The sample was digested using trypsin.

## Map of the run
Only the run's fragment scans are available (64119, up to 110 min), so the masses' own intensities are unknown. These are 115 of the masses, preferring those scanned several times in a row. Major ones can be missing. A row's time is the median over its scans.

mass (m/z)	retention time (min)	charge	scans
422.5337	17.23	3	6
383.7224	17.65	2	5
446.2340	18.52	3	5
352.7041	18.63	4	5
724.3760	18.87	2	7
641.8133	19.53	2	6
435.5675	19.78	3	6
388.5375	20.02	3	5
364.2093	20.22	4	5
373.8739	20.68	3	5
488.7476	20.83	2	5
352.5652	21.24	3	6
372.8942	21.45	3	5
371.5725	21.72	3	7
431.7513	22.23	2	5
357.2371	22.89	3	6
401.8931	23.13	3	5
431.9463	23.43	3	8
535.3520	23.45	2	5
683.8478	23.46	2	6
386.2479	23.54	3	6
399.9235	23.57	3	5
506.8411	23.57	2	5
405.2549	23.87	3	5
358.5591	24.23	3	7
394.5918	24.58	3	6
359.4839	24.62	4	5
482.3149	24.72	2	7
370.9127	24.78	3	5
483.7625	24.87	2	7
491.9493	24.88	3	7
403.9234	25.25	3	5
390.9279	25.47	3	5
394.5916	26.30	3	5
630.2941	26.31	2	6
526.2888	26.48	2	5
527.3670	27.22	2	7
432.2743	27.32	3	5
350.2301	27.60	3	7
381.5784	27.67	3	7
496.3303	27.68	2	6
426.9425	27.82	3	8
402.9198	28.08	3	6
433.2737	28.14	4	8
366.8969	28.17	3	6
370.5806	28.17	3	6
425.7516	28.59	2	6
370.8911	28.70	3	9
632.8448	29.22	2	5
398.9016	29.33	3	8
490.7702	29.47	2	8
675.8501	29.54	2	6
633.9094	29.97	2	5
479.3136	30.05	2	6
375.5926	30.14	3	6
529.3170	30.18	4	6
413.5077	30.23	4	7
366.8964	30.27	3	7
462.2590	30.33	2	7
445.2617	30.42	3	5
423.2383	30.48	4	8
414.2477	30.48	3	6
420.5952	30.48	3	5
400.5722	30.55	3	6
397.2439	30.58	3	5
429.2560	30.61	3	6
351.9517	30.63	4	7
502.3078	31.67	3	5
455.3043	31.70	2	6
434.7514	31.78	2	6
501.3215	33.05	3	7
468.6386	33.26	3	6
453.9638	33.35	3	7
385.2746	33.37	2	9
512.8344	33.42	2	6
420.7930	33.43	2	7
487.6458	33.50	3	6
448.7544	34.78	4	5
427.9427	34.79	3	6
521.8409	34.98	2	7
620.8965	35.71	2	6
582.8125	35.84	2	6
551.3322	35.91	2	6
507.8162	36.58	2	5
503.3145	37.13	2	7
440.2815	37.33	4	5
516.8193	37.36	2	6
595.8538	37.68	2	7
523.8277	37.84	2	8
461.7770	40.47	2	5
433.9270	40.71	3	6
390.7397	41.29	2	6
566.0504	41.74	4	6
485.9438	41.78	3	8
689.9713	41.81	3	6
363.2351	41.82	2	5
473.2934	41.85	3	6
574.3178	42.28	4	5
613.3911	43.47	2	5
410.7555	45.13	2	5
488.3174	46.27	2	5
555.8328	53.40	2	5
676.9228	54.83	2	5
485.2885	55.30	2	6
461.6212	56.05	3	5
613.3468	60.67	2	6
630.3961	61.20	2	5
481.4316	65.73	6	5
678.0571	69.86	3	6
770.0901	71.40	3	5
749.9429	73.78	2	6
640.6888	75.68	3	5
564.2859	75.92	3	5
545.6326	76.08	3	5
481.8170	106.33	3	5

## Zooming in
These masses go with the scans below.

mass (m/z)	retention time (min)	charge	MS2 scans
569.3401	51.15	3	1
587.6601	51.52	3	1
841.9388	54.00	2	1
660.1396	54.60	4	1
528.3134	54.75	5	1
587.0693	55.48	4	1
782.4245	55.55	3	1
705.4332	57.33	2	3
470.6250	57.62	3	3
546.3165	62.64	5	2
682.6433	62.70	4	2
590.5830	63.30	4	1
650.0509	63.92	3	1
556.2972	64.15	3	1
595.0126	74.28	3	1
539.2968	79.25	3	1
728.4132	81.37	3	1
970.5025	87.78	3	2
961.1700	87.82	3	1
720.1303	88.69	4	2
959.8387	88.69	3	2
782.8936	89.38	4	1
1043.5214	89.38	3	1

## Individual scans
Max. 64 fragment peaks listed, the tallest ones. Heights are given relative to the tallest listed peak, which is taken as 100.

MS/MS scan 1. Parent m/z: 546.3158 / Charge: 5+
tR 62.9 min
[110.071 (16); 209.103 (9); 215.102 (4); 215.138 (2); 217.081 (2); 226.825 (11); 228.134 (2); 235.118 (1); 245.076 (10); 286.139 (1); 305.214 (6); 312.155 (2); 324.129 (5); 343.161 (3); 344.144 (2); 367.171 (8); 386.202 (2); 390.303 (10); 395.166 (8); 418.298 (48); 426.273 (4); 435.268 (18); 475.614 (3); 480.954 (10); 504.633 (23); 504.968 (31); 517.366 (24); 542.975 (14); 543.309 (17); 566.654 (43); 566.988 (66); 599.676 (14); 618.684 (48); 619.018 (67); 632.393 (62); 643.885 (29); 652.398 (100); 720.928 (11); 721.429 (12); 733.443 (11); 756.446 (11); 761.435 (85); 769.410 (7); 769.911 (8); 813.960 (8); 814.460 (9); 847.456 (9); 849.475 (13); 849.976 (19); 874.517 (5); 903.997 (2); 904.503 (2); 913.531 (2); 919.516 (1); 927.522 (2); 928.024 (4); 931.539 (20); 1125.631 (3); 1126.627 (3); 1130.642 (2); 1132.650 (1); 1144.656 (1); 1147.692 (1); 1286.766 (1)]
Peptide candidates:
#1 (+304.21)-IVDELGVADAHPAGARPFK(+304.21)R - very strong
Matched peaks:
110.071,immonium H
209.103,internal-AH
215.102,internal-VD
217.081,internal-DE-CO
228.134,internal-GVA
235.118,internal-HP
245.076,internal-DE
286.139,internal-VAD
305.214,intact tag
324.129,internal-DAH
343.161,internal-GVAD
344.144,internal-VDE
390.303,a(1)
395.166,internal-ADAH
418.298,b(1)
426.273,y(4)²⁺
435.268,y(9)³⁺
480.954,y(10)³⁺
504.633,y(11)³⁺
504.968,y(11)³⁺ isotope
517.366,b(2)
542.975,y(12)³⁺
543.309,y(12)³⁺ isotope
566.654,y(13)³⁺
566.988,y(13)³⁺ isotope
599.676,y(14)³⁺
618.684,y(15)³⁺
619.018,y(15)³⁺ isotope
632.393,b(3)
643.885,y(9)-NH3²⁺
652.398,y(9)²⁺
720.928,y(10)²⁺
721.429,y(10)²⁺ isotope
733.443,a(4)
756.446,y(11)²⁺
761.435,b(4)
813.960,y(12)²⁺
814.460,y(12)²⁺ isotope
849.475,y(13)²⁺
849.976,y(13)²⁺ isotope
874.517,b(5)
913.531,b(6)-H2O
927.522,y(15)²⁺
928.024,y(15)²⁺ isotope
931.539,b(6)
1286.766,y(9)-NH3

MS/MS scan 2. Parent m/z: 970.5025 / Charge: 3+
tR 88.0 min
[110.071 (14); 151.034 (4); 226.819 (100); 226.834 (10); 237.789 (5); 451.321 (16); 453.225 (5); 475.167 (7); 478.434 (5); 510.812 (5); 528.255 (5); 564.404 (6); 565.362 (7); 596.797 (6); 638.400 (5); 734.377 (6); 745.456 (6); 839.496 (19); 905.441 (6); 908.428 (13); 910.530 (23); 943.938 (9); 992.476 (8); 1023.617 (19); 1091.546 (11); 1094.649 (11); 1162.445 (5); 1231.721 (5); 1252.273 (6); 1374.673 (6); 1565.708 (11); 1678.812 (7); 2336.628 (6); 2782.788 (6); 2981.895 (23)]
Peptide candidates:
#1 (+304.21)-WQDGNSVTEEDIHALAGW(+31.99)LK(+304.21) - strong
Matched peaks:
110.071,immonium H
451.321,y(1)
475.167,internal-TEED
564.404,y(2)
734.377,b(3)
839.496,y(4)
905.441,b(5)
908.428,b(13)²⁺
910.530,y(5)
943.938,b(14)²⁺
992.476,b(6)
1023.617,y(6)
1091.546,b(7)
1094.649,y(7)
1231.721,y(8)
1565.708,b(11)

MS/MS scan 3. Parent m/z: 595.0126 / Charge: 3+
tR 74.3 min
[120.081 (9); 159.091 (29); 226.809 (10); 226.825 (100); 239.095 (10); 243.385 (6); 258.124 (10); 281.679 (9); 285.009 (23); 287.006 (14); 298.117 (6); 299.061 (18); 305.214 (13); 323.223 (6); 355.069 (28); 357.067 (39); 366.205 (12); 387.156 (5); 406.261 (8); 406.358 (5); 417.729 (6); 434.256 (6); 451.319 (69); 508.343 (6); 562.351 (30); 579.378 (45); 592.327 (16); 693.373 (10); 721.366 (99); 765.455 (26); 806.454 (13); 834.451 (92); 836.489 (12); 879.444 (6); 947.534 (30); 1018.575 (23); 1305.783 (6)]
Peptide candidates:
#1 (+304.21)-TGEELLAWQK(+304.21) - very strong
Matched peaks:
159.091,immonium W
258.124,internal-AW
281.679,y(2)-NH3²⁺
305.214,intact tag
406.261,b(1)
451.319,y(1)
562.351,y(2)-NH3
579.378,y(2)
592.327,b(3)
693.373,a(4)
721.366,b(4)
765.455,y(3)
806.454,a(5)
834.451,b(5)
836.489,y(4)
947.534,b(6)
1018.575,b(7)

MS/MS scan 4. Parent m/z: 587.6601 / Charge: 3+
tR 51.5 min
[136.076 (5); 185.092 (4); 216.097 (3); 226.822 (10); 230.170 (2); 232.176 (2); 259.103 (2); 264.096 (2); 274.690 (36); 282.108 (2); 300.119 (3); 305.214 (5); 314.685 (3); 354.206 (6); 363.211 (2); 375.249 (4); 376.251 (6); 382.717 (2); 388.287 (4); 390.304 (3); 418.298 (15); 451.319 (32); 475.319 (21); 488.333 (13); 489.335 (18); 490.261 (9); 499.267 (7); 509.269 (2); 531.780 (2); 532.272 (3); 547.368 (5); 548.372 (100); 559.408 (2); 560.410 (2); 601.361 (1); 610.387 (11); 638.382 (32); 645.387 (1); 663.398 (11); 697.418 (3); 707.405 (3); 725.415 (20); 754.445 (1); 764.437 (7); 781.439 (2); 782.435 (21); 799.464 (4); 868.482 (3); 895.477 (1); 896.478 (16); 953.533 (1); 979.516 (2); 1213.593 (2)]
Peptide candidates:
#1 (+304.21)-LGYSGNTTDPK(+304.21) - very strong
Matched peaks:
136.076,immonium Y
216.097,internal-NT
259.103,internal-SGN
274.690,y(2)²⁺
305.214,intact tag
390.304,a(1)
418.298,b(1)
451.319,y(1)
475.319,b(2)
548.372,y(2)
610.387,a(3)
638.382,b(3)
645.387,y(3)-H2O
663.398,y(3)
697.418,a(4)
707.405,b(4)-H2O
725.415,b(4)
754.445,a(5)
782.435,b(5)
868.482,a(6)
896.478,b(6)
979.516,b(7)-H2O
1213.593,b(9)

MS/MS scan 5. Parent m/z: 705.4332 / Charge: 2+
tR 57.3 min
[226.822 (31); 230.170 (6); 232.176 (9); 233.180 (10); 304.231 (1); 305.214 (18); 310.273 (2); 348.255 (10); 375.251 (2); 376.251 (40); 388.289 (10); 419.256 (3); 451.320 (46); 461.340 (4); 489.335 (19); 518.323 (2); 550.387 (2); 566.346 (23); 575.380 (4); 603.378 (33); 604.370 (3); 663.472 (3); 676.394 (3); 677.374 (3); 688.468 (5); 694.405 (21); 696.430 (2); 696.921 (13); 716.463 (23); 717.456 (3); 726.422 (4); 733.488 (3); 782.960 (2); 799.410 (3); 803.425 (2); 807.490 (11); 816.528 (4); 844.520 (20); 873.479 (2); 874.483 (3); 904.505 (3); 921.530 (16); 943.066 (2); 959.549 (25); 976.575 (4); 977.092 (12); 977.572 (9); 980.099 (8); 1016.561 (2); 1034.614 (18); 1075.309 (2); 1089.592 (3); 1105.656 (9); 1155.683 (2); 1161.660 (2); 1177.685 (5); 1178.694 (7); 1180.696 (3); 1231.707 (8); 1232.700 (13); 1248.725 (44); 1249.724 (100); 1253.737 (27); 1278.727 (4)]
Peptide candidates:
#1 (+304.21)-ALNLQDK(+304.21) - very strong
Matched peaks:
305.214,intact tag
348.255,a(1)
376.251,b(1)
451.320,y(1)
461.340,a(2)
489.335,b(2)
566.346,y(2)
575.380,a(3)
603.378,b(3)
676.394,y(3)-H2O
677.374,y(3)-NH3
688.468,a(4)
694.405,y(3)
696.430,precursor-H2O²⁺
696.921,precursor-NH3²⁺
716.463,b(4)
807.490,y(4)
816.528,a(5)
844.520,b(5)
904.505,y(5)-NH3
921.530,y(5)
959.549,b(6)
1034.614,y(6)

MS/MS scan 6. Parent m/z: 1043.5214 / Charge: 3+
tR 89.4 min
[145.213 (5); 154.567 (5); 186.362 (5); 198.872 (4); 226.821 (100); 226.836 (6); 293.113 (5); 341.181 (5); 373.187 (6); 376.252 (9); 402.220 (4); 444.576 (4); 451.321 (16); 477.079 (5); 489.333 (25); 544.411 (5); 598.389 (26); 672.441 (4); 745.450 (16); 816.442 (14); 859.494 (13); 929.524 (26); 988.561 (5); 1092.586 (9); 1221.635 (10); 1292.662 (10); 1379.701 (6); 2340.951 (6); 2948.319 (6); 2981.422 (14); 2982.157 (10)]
Peptide candidates:
#1 (+304.21)-AIPDDLYEASAM(+15.99)DGAGPFQNFFK(+304.21) - very strong
Matched peaks:
293.113,internal-YE
373.187,internal-PFQ
376.252,b(1)
451.321,y(1)
489.333,b(2)
598.389,y(2)
745.450,y(3)
816.442,b(5)
859.494,y(4)
929.524,b(6)
1092.586,b(7)
1221.635,b(8)
1292.662,b(9)
1379.701,b(10)

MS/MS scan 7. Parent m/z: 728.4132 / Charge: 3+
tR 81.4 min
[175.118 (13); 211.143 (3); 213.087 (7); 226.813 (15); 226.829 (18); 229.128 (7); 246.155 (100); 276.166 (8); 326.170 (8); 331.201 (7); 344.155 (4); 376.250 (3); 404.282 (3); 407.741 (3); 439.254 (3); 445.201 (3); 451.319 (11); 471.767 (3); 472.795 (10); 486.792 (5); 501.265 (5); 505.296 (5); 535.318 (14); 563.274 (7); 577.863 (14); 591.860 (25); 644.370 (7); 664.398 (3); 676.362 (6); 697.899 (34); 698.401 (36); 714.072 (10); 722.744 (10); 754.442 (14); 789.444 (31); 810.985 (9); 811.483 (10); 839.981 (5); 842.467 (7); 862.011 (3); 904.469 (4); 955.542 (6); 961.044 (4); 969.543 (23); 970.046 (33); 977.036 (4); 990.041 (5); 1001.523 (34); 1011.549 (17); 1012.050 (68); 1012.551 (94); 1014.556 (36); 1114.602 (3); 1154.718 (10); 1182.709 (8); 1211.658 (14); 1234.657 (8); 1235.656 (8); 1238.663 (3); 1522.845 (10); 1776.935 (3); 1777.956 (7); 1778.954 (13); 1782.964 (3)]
Peptide candidates:
#1 (+304.21)-AERPTLPIPDLLTTDAR - very strong
Matched peaks:
175.118,y(1)
211.143,internal-LP
213.087,internal-PD
229.128,y(2)-NH3
246.155,y(2)
326.170,internal-IPD
331.201,b(3)²⁺
344.155,y(3)-NH3
376.250,b(1)
439.254,internal-IPDL
445.201,y(4)-NH3
486.792,b(6)²⁺
501.265,y(9)²⁺
505.296,b(2)
535.318,b(7)²⁺
563.274,y(5)
591.860,b(8)²⁺
644.370,b(3)-NH3
676.362,y(6)
697.899,b(10)²⁺
698.401,b(10)²⁺ isotope
722.744,precursor-NH3³⁺
754.442,b(11)²⁺
789.444,y(7)
810.985,b(12)²⁺
811.483,b(12)²⁺ isotope
839.981,y(15)²⁺
842.467,b(5)-NH3
904.469,y(8)
955.542,b(6)-NH3
969.543,b(15)²⁺
970.046,b(15)²⁺ isotope
1001.523,y(9)
1114.602,y(10)
1154.718,a(8)
1182.709,b(8)
1211.658,y(11)
1522.845,y(14)

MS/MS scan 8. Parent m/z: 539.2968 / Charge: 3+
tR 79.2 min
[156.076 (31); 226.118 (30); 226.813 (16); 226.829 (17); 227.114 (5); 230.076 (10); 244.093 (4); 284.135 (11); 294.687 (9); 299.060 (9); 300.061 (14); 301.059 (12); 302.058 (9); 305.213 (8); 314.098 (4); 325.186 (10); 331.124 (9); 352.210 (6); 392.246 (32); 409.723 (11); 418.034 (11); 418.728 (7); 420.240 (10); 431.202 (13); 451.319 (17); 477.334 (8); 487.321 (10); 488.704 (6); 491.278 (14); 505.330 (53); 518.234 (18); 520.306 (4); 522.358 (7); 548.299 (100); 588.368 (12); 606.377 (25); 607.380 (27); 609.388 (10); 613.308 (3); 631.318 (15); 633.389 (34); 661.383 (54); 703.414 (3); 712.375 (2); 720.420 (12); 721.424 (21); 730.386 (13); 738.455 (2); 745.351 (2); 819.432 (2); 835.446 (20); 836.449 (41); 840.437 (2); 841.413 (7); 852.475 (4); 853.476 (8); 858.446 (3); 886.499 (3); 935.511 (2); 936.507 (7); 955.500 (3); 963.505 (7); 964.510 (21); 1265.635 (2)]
Peptide candidates:
#1 (+304.21)-DAGIPQVLSFGAH - very strong
Matched peaks:
156.076,y(1)
227.114,y(2)
284.135,y(3)
305.213,intact tag
325.186,internal-PQV
392.246,a(1)
420.240,b(1)
431.202,y(4)
491.278,b(2)
518.234,y(5)
520.306,a(3)
548.299,b(3)
613.308,y(6)-H2O
631.318,y(6)
633.389,a(4)
661.383,b(4)
712.375,y(7)-H2O
730.386,y(7)
840.437,y(8)-H2O
841.413,y(8)-NH3
858.446,y(8)
886.499,b(6)
955.500,y(9)

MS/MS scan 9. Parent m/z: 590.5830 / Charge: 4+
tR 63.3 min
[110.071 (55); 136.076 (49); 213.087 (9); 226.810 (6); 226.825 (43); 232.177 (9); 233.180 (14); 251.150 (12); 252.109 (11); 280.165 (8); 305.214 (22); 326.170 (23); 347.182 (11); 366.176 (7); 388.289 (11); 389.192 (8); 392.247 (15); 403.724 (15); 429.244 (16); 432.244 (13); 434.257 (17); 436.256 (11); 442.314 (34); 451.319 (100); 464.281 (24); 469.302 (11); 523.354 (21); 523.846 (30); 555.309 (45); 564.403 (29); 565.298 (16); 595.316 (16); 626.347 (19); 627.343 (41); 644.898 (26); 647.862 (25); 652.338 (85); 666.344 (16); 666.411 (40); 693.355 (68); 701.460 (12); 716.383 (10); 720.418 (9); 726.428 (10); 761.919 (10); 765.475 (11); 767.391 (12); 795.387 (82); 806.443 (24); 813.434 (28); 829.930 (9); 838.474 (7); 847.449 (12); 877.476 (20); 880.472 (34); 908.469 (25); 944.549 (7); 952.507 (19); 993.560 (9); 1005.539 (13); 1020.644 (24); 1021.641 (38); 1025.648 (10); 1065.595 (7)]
Peptide candidates:
#1 (+304.21)-EMTEIYNQYK(+304.21)K(+304.21) - very strong
Matched peaks:
136.076,immonium Y
305.214,intact tag
434.257,b(1)
442.314,y(2)²⁺
451.319,y(1)
523.846,y(3)²⁺
565.298,b(2)
644.898,y(5)²⁺
666.344,b(3)
726.428,y(6)²⁺
767.391,a(4)
795.387,b(4)
838.474,internal-NQYK(+304.21)
880.472,a(5)
908.469,b(5)

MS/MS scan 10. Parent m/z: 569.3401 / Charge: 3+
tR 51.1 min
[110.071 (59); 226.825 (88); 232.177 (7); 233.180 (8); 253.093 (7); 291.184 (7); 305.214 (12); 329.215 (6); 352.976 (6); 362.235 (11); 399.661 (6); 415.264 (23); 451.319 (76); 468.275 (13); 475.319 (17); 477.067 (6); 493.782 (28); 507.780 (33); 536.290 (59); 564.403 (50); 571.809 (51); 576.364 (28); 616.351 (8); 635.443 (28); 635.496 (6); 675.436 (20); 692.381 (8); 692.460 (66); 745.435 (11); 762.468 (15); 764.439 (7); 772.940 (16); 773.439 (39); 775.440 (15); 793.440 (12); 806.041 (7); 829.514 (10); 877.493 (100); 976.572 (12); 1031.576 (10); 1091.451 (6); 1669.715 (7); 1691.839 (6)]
Peptide candidates:
#1 (+304.21)-GITVSDHGAIK(+304.21) - very strong
Matched peaks:
110.071,immonium H
253.093,internal-DH
305.214,intact tag
362.235,b(1)
415.264,y(5)²⁺
451.319,y(1)
475.319,b(2)
507.780,b(7)²⁺
536.290,b(8)²⁺
564.403,y(2)
571.809,b(9)²⁺
576.364,b(3)
616.351,y(9)²⁺
635.443,y(3)
675.436,b(4)
692.460,y(4)
762.468,b(5)
829.514,y(5)
877.493,b(6)
1031.576,y(7)

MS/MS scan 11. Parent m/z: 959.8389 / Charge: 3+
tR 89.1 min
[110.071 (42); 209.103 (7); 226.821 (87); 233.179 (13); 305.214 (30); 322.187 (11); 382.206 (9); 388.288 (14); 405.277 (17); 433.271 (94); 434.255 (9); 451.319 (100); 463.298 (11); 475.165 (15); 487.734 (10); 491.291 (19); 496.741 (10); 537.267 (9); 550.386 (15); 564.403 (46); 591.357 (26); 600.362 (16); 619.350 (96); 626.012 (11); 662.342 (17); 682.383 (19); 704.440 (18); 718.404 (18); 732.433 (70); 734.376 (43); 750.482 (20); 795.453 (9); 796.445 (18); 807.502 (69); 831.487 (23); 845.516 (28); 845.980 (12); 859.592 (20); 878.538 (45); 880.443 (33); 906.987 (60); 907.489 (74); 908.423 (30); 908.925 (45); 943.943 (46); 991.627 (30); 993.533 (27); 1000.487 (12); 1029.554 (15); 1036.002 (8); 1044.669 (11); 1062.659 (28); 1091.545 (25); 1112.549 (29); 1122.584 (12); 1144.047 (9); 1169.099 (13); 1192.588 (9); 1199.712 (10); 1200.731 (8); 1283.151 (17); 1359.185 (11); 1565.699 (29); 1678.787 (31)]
Compared with scan 2, this peptide measures about 31.99 Da lighter. Shared peaks include that scan's b(3), b(7), b(11), b(13)²⁺, b(14)²⁺, y(1) and y(2). Moved by the same mass: scan 2's y(4) to 807.502, y(5) to 878.538, y(6) to 991.627, y(7) to 1062.659, y(8) to 1199.712.
Peptide candidates:
#1 (+304.21)-WQDGNSVTEEDIHALAGWLK(+304.21) - very strong
Matched peaks:
110.071,immonium H
209.103,internal-HA
305.214,intact tag
322.187,internal-IHA
451.319,y(1)
463.298,a(1)
475.165,internal-TEED
491.291,b(1)
564.403,y(2)
591.357,a(2)
600.362,y(8)²⁺
619.350,b(2)
734.376,b(3)
750.482,y(3)
807.502,y(4)
878.538,y(5)
908.423,b(13)²⁺
908.925,b(13)²⁺ isotope
943.943,b(14)²⁺
991.627,y(6)
1000.487,b(15)²⁺
1036.002,b(16)²⁺
1062.659,y(7)
1091.545,b(7)
1192.588,b(8)
1199.712,y(8)
1565.699,b(11)
1678.787,b(12)

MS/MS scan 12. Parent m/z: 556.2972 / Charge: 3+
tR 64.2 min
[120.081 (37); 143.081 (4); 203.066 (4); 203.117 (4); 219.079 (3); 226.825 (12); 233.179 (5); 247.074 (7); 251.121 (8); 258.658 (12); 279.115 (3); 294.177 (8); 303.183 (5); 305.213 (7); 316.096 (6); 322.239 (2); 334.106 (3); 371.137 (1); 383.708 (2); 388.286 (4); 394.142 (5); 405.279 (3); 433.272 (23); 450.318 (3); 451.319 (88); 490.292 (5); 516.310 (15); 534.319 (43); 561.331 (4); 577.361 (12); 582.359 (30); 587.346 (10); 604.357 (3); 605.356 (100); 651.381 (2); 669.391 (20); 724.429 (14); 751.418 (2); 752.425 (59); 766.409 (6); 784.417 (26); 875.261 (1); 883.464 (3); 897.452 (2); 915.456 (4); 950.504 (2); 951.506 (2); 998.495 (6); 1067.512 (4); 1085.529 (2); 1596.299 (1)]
Peptide candidates:
#1 (+304.21)-QTAFMDSMK(+304.21) - very strong
Matched peaks:
120.081,immonium F
203.066,internal-DS
219.079,internal-SM
247.074,internal-MD
251.121,internal-FM-CO
279.115,internal-FM
305.213,intact tag
316.096,internal-MDS-H2O
334.106,internal-MDS
383.708,y(4)-H2O²⁺
394.142,internal-FMD
405.279,a(1)
433.272,b(1)
451.319,y(1)
516.310,b(2)-H2O
534.319,b(2)
577.361,a(3)
582.359,y(2)
587.346,b(3)-H2O
605.356,b(3)
651.381,y(3)-H2O
669.391,y(3)
724.429,a(4)
752.425,b(4)
766.409,y(4)-H2O
784.417,y(4)
883.464,b(5)
897.452,y(5)-H2O
915.456,y(5)
998.495,b(6)
1067.512,b(7)-H2O
1085.529,b(7)

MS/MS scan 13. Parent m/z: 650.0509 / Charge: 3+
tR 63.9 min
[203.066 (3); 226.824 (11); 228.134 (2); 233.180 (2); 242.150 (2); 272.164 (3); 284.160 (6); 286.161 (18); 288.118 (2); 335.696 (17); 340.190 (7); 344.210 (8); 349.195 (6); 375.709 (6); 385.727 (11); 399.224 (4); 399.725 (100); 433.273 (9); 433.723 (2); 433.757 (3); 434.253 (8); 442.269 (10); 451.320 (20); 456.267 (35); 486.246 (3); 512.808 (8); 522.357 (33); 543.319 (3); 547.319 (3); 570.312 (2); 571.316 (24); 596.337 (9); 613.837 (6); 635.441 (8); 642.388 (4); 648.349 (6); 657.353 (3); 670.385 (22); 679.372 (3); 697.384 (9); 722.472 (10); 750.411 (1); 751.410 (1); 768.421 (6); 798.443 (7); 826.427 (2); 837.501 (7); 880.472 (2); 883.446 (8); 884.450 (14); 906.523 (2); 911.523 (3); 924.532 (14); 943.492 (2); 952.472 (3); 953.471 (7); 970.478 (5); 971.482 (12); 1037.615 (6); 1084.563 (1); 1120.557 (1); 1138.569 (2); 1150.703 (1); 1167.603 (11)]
Peptide candidates:
#1 (+304.21)-EHVQLLSDSLAK(+304.21) - very strong
Matched peaks:
203.066,internal-SD
228.134,internal-VQ
242.150,internal-QL
286.161,b(2)²⁺
335.696,b(3)²⁺
399.725,b(4)²⁺
434.253,b(1)
442.269,internal-QLLS
451.320,y(1)
456.267,b(5)²⁺
512.808,b(6)²⁺
522.357,y(2)
543.319,a(2)
547.319,b(7)-H2O²⁺
571.316,b(2)
613.837,b(8)²⁺
635.441,y(3)
642.388,a(3)
648.349,b(9)-H2O²⁺
657.353,b(9)²⁺
670.385,b(3)
722.472,y(4)
798.443,b(4)
837.501,y(5)
906.523,y(6)-H2O
911.523,b(5)
924.532,y(6)
1037.615,y(7)
1150.703,y(8)

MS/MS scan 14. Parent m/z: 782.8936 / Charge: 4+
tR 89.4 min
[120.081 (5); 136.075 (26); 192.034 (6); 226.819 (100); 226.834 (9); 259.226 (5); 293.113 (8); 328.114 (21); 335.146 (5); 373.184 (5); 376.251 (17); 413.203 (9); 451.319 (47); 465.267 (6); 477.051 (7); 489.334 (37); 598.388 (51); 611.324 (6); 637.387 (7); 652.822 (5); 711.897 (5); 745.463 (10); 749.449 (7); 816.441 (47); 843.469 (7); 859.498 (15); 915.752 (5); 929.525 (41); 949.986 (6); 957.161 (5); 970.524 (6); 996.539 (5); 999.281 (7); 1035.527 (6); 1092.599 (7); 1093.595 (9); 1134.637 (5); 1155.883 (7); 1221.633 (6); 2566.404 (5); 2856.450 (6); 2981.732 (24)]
The same neutral mass as scan 6, at another charge and at about the same time. Recurring here: scan 6's b(2), b(5), b(6), b(8), y(1), y(2), y(3) and y(4).
Peptide candidates:
#1 (+304.21)-AIPDDLYEASAM(+15.99)DGAGPFQNFFK(+304.21) - very strong
Matched peaks:
120.081,immonium F
136.075,immonium Y
293.113,internal-YE
328.114,internal-PDD
373.184,internal-PFQ
376.251,b(1)
451.319,y(1)
489.334,b(2)
598.388,y(2)
745.463,y(3)
816.441,b(5)
859.498,y(4)
929.525,b(6)
970.524,y(5)-NH3
1221.633,b(8)

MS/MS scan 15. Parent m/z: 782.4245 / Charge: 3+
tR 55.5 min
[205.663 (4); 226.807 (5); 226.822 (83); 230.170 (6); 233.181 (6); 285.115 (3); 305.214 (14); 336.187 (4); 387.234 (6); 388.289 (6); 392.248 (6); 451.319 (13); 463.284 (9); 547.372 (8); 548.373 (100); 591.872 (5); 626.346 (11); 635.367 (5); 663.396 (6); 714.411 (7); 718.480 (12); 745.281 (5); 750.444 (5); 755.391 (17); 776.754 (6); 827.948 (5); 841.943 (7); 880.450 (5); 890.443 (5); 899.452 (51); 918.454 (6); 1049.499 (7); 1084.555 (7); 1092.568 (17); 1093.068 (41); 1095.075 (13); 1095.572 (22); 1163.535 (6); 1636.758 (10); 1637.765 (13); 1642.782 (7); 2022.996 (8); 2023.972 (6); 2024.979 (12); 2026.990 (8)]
Peptide candidates:
#1 (+304.21)-SAYEYMNSK(+304.21)DPK(+304.21) - very strong
Matched peaks:
305.214,intact tag
392.248,b(1)
451.319,y(1)
463.284,b(2)
548.373,y(2)
591.872,y(5)²⁺
626.346,b(3)
635.367,internal-SK(+304.21)D
663.396,y(3)
714.411,y(7)²⁺
755.391,b(4)
776.754,precursor-NH3³⁺
841.943,b(9)²⁺
890.443,b(10)-H2O²⁺
899.452,b(10)²⁺
918.454,b(5)
1049.499,b(6)
1163.535,b(7)

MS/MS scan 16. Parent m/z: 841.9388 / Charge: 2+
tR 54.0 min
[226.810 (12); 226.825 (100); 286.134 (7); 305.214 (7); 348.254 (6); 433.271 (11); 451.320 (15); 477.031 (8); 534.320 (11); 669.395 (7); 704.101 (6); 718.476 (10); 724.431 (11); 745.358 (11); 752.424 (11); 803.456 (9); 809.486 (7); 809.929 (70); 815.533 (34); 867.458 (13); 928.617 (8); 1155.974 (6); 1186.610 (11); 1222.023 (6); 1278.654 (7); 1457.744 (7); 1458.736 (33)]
Relative to scan 12, the neutral mass is about 15.99 Da heavier. Recurring here: that scan's b(1), b(2), b(4), y(1) and y(3).
Peptide candidates:
#1 (+304.21)-QTAFM(+15.99)DSMK(+304.21) - strong
Matched peaks:
305.214,intact tag
433.271,b(1)
451.320,y(1)
534.320,b(2)
669.395,y(3)
724.431,a(4)
752.424,b(4)
867.458,y(5)-CH4SO
1186.610,y(8)-CH4SO

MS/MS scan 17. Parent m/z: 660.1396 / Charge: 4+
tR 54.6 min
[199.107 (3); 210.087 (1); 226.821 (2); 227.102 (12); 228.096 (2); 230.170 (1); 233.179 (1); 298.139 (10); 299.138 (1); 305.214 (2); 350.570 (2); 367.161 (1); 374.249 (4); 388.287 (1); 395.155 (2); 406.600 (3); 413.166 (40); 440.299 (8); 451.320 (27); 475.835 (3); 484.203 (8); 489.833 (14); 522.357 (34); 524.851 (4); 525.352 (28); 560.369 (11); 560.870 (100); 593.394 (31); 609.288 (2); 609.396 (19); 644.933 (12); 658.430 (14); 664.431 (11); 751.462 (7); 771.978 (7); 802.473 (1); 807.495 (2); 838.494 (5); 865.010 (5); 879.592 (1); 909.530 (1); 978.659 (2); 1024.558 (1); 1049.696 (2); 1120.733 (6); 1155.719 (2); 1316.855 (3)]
Peptide candidates:
#1 (+304.21)-K(+304.21)AAVAAPVPEADASSAAAK(+304.21) - very strong
Matched peaks:
199.107,internal-PE-CO
227.102,internal-PE
298.139,internal-PEA
305.214,intact tag
413.166,internal-PEAD
440.299,b(3)²⁺
451.320,y(1)
484.203,internal-PEADA
489.833,b(4)²⁺
522.357,y(2)
525.352,b(5)²⁺
560.870,b(6)²⁺
593.394,y(3)
609.288,internal-PVPEAD
609.396,b(7)²⁺
664.431,y(4)
751.462,y(5)
771.978,b(10)²⁺
807.495,b(11)²⁺
838.494,y(6)
865.010,b(12)²⁺
879.592,b(3)
909.530,y(7)
978.659,b(4)
1024.558,y(8)
1049.696,b(5)
1120.733,b(6)
1316.855,b(8)

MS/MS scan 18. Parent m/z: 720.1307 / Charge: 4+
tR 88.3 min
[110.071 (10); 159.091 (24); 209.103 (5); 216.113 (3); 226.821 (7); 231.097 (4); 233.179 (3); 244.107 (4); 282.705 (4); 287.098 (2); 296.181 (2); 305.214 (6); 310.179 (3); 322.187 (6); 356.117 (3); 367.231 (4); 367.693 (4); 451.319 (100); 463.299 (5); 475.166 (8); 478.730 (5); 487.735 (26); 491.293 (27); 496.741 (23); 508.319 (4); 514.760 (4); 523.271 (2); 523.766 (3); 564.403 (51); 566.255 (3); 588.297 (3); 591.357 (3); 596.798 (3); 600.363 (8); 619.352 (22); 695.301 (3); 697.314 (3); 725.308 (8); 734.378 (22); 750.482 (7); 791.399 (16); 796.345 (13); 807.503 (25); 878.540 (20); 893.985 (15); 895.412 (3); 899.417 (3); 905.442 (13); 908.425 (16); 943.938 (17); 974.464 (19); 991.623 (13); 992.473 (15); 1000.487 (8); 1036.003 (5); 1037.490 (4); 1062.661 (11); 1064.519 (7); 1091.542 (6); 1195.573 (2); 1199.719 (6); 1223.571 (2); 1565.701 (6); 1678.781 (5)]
Same neutral mass as scan 11, in a different charge state. The peaks in common include scan 11's y(2), y(3), y(4), y(5), y(6), y(7), y(8) and y(8)²⁺.
Peptide candidates:
#1 (+304.21)-WQDGNSVTEEDIHALAGWLK(+304.21) - very strong
Matched peaks:
110.071,immonium H
159.091,immonium W
209.103,internal-HA
216.113,internal-GW-CO
231.097,internal-TE
244.107,internal-GW
282.705,y(2)²⁺
287.098,internal-DGN
305.214,intact tag
322.187,internal-IHA
367.231,y(3)-NH3²⁺
451.319,y(1)
463.299,a(1)
475.166,internal-TEED
491.293,b(1)
564.403,y(2)
591.357,a(2)
600.363,y(8)²⁺
619.352,b(2)
734.378,b(3)
750.482,y(3)
791.399,b(4)
807.503,y(4)
878.540,y(5)
893.985,y(13)²⁺
899.417,b(13)-H2O²⁺
905.442,b(5)
908.425,b(13)²⁺
943.938,b(14)²⁺
974.464,b(6)-H2O
991.623,y(6)
992.473,b(6)
1000.487,b(15)²⁺
1036.003,b(16)²⁺
1062.661,y(7)
1064.519,b(17)²⁺
1091.542,b(7)
1199.719,y(8)
1565.701,b(11)
1678.781,b(12)

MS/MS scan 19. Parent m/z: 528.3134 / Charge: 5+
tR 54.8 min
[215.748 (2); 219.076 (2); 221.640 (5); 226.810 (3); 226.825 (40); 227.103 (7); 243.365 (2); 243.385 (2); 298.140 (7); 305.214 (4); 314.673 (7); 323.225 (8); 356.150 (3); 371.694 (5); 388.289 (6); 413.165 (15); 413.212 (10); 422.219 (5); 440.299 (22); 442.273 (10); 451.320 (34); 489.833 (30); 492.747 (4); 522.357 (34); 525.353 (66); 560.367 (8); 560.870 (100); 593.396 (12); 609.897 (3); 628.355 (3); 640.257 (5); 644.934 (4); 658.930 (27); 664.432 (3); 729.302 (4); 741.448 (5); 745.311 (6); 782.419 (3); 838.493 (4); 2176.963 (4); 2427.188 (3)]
The same neutral mass as scan 17, in a different charge state and at about the same time. The peaks in common include scan 17's b(4)²⁺, b(5)²⁺, b(6)²⁺, y(1), y(2), y(3), y(4) and y(6).
Peptide candidates:
#1 (+304.21)-K(+304.21)AAVAAPVPEADASSAAAK(+304.21) - very strong
Matched peaks:
227.103,internal-PE
298.140,internal-PEA
305.214,intact tag
413.165,internal-PEAD
440.299,b(3)²⁺
451.320,y(1)
489.833,b(4)²⁺
522.357,y(2)
525.353,b(5)²⁺
560.870,b(6)²⁺
593.396,y(3)
658.930,b(8)²⁺
664.432,y(4)
838.493,y(6)

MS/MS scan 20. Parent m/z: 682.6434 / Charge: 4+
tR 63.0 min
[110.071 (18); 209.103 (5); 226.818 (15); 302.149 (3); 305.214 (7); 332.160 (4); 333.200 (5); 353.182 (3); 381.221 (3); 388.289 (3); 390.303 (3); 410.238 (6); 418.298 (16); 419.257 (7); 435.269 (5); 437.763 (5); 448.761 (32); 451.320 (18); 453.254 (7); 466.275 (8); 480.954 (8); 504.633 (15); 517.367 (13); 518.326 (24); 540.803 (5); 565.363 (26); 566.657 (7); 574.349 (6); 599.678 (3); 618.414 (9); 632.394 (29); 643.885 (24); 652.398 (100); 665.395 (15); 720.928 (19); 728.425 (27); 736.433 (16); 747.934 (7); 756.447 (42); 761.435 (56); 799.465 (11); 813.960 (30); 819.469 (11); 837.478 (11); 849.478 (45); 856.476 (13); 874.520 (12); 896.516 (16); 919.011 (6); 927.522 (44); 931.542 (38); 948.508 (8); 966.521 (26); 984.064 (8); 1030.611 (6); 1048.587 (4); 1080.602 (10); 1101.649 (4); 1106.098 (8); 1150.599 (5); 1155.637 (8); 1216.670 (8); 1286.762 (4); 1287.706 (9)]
Same neutral mass as scan 1, in a different charge state and at about the same time. Recurring here: scan 1's y(10)³⁺, y(11)²⁺, y(11)³⁺, y(12)²⁺, y(13)²⁺, y(13)³⁺, y(14)³⁺ and y(15)²⁺.
Peptide candidates:
#1 (+304.21)-IVDELGVADAHPAGARPFK(+304.21)R - very strong
Matched peaks:
110.071,immonium H
209.103,internal-AH
305.214,intact tag
390.303,a(1)
418.298,b(1)
435.269,y(9)³⁺
453.254,internal-PAGAR
480.954,y(10)³⁺
504.633,y(11)³⁺
517.367,b(2)
566.657,y(13)³⁺
599.678,y(14)³⁺
632.394,b(3)
643.885,y(9)-NH3²⁺
652.398,y(9)²⁺
720.928,y(10)²⁺
747.934,y(11)-NH3²⁺
756.447,y(11)²⁺
761.435,b(4)
813.960,y(12)²⁺
849.478,y(13)²⁺
874.520,b(5)
919.011,y(15)-NH3²⁺
927.522,y(15)²⁺
931.542,b(6)
984.064,y(16)²⁺
1030.611,b(7)
1048.587,y(17)²⁺
1101.649,b(8)
1106.098,y(18)²⁺
1155.637,y(19)²⁺
1216.670,b(9)
1286.762,y(9)-NH3
1287.706,b(10)

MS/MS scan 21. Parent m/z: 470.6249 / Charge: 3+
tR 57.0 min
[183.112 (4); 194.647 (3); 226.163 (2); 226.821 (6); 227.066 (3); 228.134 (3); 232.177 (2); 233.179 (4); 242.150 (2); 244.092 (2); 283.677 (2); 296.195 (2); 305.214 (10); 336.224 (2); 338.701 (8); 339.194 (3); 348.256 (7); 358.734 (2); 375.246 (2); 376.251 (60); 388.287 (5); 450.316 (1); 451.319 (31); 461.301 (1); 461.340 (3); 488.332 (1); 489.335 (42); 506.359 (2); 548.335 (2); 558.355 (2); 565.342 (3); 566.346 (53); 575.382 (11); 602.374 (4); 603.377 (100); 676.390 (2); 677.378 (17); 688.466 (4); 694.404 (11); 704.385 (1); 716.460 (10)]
The same neutral mass as scan 5, in a different charge state and at about the same time. Recurring here: scan 5's b(1), b(2), b(3), b(4), y(1), y(2) and y(3).
Peptide candidates:
#1 (+304.21)-ALNLQDK(+304.21) - very strong
Matched peaks:
226.163,y(1)²⁺
228.134,internal-LN
242.150,internal-LQ
244.092,internal-QD
283.677,y(2)²⁺
305.214,intact tag
338.701,y(3)-H2O²⁺
339.194,y(3)-NH3²⁺
348.256,a(1)
376.251,b(1)
451.319,y(1)
461.340,a(2)
489.335,b(2)
548.335,y(2)-H2O
566.346,y(2)
575.382,a(3)
603.377,b(3)
676.390,y(3)-H2O
677.378,y(3)-NH3
688.466,a(4)
694.404,y(3)
716.460,b(4)

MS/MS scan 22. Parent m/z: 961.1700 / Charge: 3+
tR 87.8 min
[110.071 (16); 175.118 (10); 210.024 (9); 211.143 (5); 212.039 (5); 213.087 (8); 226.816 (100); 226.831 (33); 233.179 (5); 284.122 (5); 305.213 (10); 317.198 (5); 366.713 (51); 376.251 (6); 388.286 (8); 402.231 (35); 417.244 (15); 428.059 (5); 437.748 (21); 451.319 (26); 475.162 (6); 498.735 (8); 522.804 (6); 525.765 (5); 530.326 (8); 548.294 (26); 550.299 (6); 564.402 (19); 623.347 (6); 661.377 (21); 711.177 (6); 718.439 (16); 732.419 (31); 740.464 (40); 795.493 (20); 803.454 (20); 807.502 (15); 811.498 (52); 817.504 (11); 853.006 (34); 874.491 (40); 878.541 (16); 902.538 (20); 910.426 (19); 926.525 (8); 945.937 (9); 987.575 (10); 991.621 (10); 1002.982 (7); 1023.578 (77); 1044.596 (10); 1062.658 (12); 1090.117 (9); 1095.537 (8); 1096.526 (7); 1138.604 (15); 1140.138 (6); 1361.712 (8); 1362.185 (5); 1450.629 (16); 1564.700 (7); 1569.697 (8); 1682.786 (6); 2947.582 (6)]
Against scan 11, the neutral mass is about 3.99 Da heavier. Shared peaks include that scan's y(1), y(2), y(4), y(5), y(6) and y(7). Moved by the same mass, divided by the ion's charge: scan 11's b(2) to 623.347, b(7) to 1095.537, b(11) to 1569.697, b(12) to 1682.786, b(13)²⁺ to 910.426.
Peptide candidates:
#1 (+304.21)-W(+3.99)QDGNSVTEEDIHALAGWLK(+304.21) - strong
Matched peaks:
110.071,immonium H
305.213,intact tag
451.319,y(1)
564.402,y(2)
623.347,b(2)
807.502,y(4)
878.541,y(5)
910.426,b(13)²⁺
945.937,b(14)²⁺
991.621,y(6)
1062.658,y(7)
1095.537,b(7)
1569.697,b(11)
1682.786,b(12)

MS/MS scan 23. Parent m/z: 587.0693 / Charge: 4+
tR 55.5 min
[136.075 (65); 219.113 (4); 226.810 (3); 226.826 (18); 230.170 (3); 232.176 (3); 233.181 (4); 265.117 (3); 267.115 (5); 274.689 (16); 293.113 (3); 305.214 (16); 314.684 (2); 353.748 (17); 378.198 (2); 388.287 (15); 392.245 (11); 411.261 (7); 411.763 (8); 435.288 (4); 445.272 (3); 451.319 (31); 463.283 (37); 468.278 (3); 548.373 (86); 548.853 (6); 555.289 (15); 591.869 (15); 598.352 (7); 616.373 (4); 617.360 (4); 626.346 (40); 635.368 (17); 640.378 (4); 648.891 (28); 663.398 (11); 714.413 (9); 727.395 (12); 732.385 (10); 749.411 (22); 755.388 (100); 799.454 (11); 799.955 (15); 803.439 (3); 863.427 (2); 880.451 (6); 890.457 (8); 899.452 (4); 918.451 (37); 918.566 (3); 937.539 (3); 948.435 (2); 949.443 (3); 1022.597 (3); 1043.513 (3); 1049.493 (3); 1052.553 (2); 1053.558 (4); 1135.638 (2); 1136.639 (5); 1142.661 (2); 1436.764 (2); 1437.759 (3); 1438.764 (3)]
Same neutral mass as scan 15, at another charge and at about the same time. Shared peaks include scan 15's b(5), b(6), b(10)²⁺, y(1), y(2), y(3), y(5)²⁺ and y(7)²⁺.
Peptide candidates:
#1 (+304.21)-SAYEYMNSK(+304.21)DPK(+304.21) - very strong
Matched peaks:
136.075,immonium Y
265.117,internal-YE-CO
274.689,y(2)²⁺
293.113,internal-YE
305.214,intact tag
392.245,b(1)
435.288,a(2)
445.272,b(2)-H2O
451.319,y(1)
463.283,b(2)
548.373,y(2)
591.869,y(5)²⁺
598.352,a(3)
617.360,internal-SK(+304.21)D-H2O
626.346,b(3)
635.368,internal-SK(+304.21)D
640.378,y(6)-NH3²⁺
648.891,y(6)²⁺
663.398,y(3)
714.413,y(7)²⁺
727.395,a(4)
749.411,internal-NSK(+304.21)D
755.388,b(4)
890.457,a(5)
899.452,b(10)²⁺
918.451,b(5)
1049.493,b(6)

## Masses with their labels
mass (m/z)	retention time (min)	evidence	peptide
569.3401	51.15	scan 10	(+304.21)-GITVSDHGAIK(+304.21)
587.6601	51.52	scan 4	(+304.21)-LGYSGNTTDPK(+304.21)
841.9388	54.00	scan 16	(+304.21)-QTAFM(+15.99)DSMK(+304.21)
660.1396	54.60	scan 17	(+304.21)-K(+304.21)AAVAAPVPEADASSAAAK(+304.21)
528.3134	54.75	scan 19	(+304.21)-K(+304.21)AAVAAPVPEADASSAAAK(+304.21)
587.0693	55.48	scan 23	(+304.21)-SAYEYMNSK(+304.21)DPK(+304.21)
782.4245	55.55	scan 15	(+304.21)-SAYEYMNSK(+304.21)DPK(+304.21)
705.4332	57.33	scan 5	(+304.21)-ALNLQDK(+304.21)
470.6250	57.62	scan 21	(+304.21)-ALNLQDK(+304.21)
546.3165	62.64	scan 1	(+304.21)-IVDELGVADAHPAGARPFK(+304.21)R
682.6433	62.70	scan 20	(+304.21)-IVDELGVADAHPAGARPFK(+304.21)R
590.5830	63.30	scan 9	(+304.21)-EMTEIYNQYK(+304.21)K(+304.21)
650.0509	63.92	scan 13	(+304.21)-EHVQLLSDSLAK(+304.21)
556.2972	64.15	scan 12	(+304.21)-QTAFMDSMK(+304.21)
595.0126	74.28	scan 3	(+304.21)-TGEELLAWQK(+304.21)
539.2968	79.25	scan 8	(+304.21)-DAGIPQVLSFGAH
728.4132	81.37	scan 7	(+304.21)-AERPTLPIPDLLTTDAR
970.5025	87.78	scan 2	(+304.21)-WQDGNSVTEEDIHALAGW(+31.99)LK(+304.21)
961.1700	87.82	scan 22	(+304.21)-W(+3.99)QDGNSVTEEDIHALAGWLK(+304.21)
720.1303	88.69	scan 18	(+304.21)-WQDGNSVTEEDIHALAGWLK(+304.21)
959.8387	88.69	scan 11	(+304.21)-WQDGNSVTEEDIHALAGWLK(+304.21)
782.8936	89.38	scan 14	(+304.21)-AIPDDLYEASAM(+15.99)DGAGPFQNFFK(+304.21)
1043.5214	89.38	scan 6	(+304.21)-AIPDDLYEASAM(+15.99)DGAGPFQNFFK(+304.21)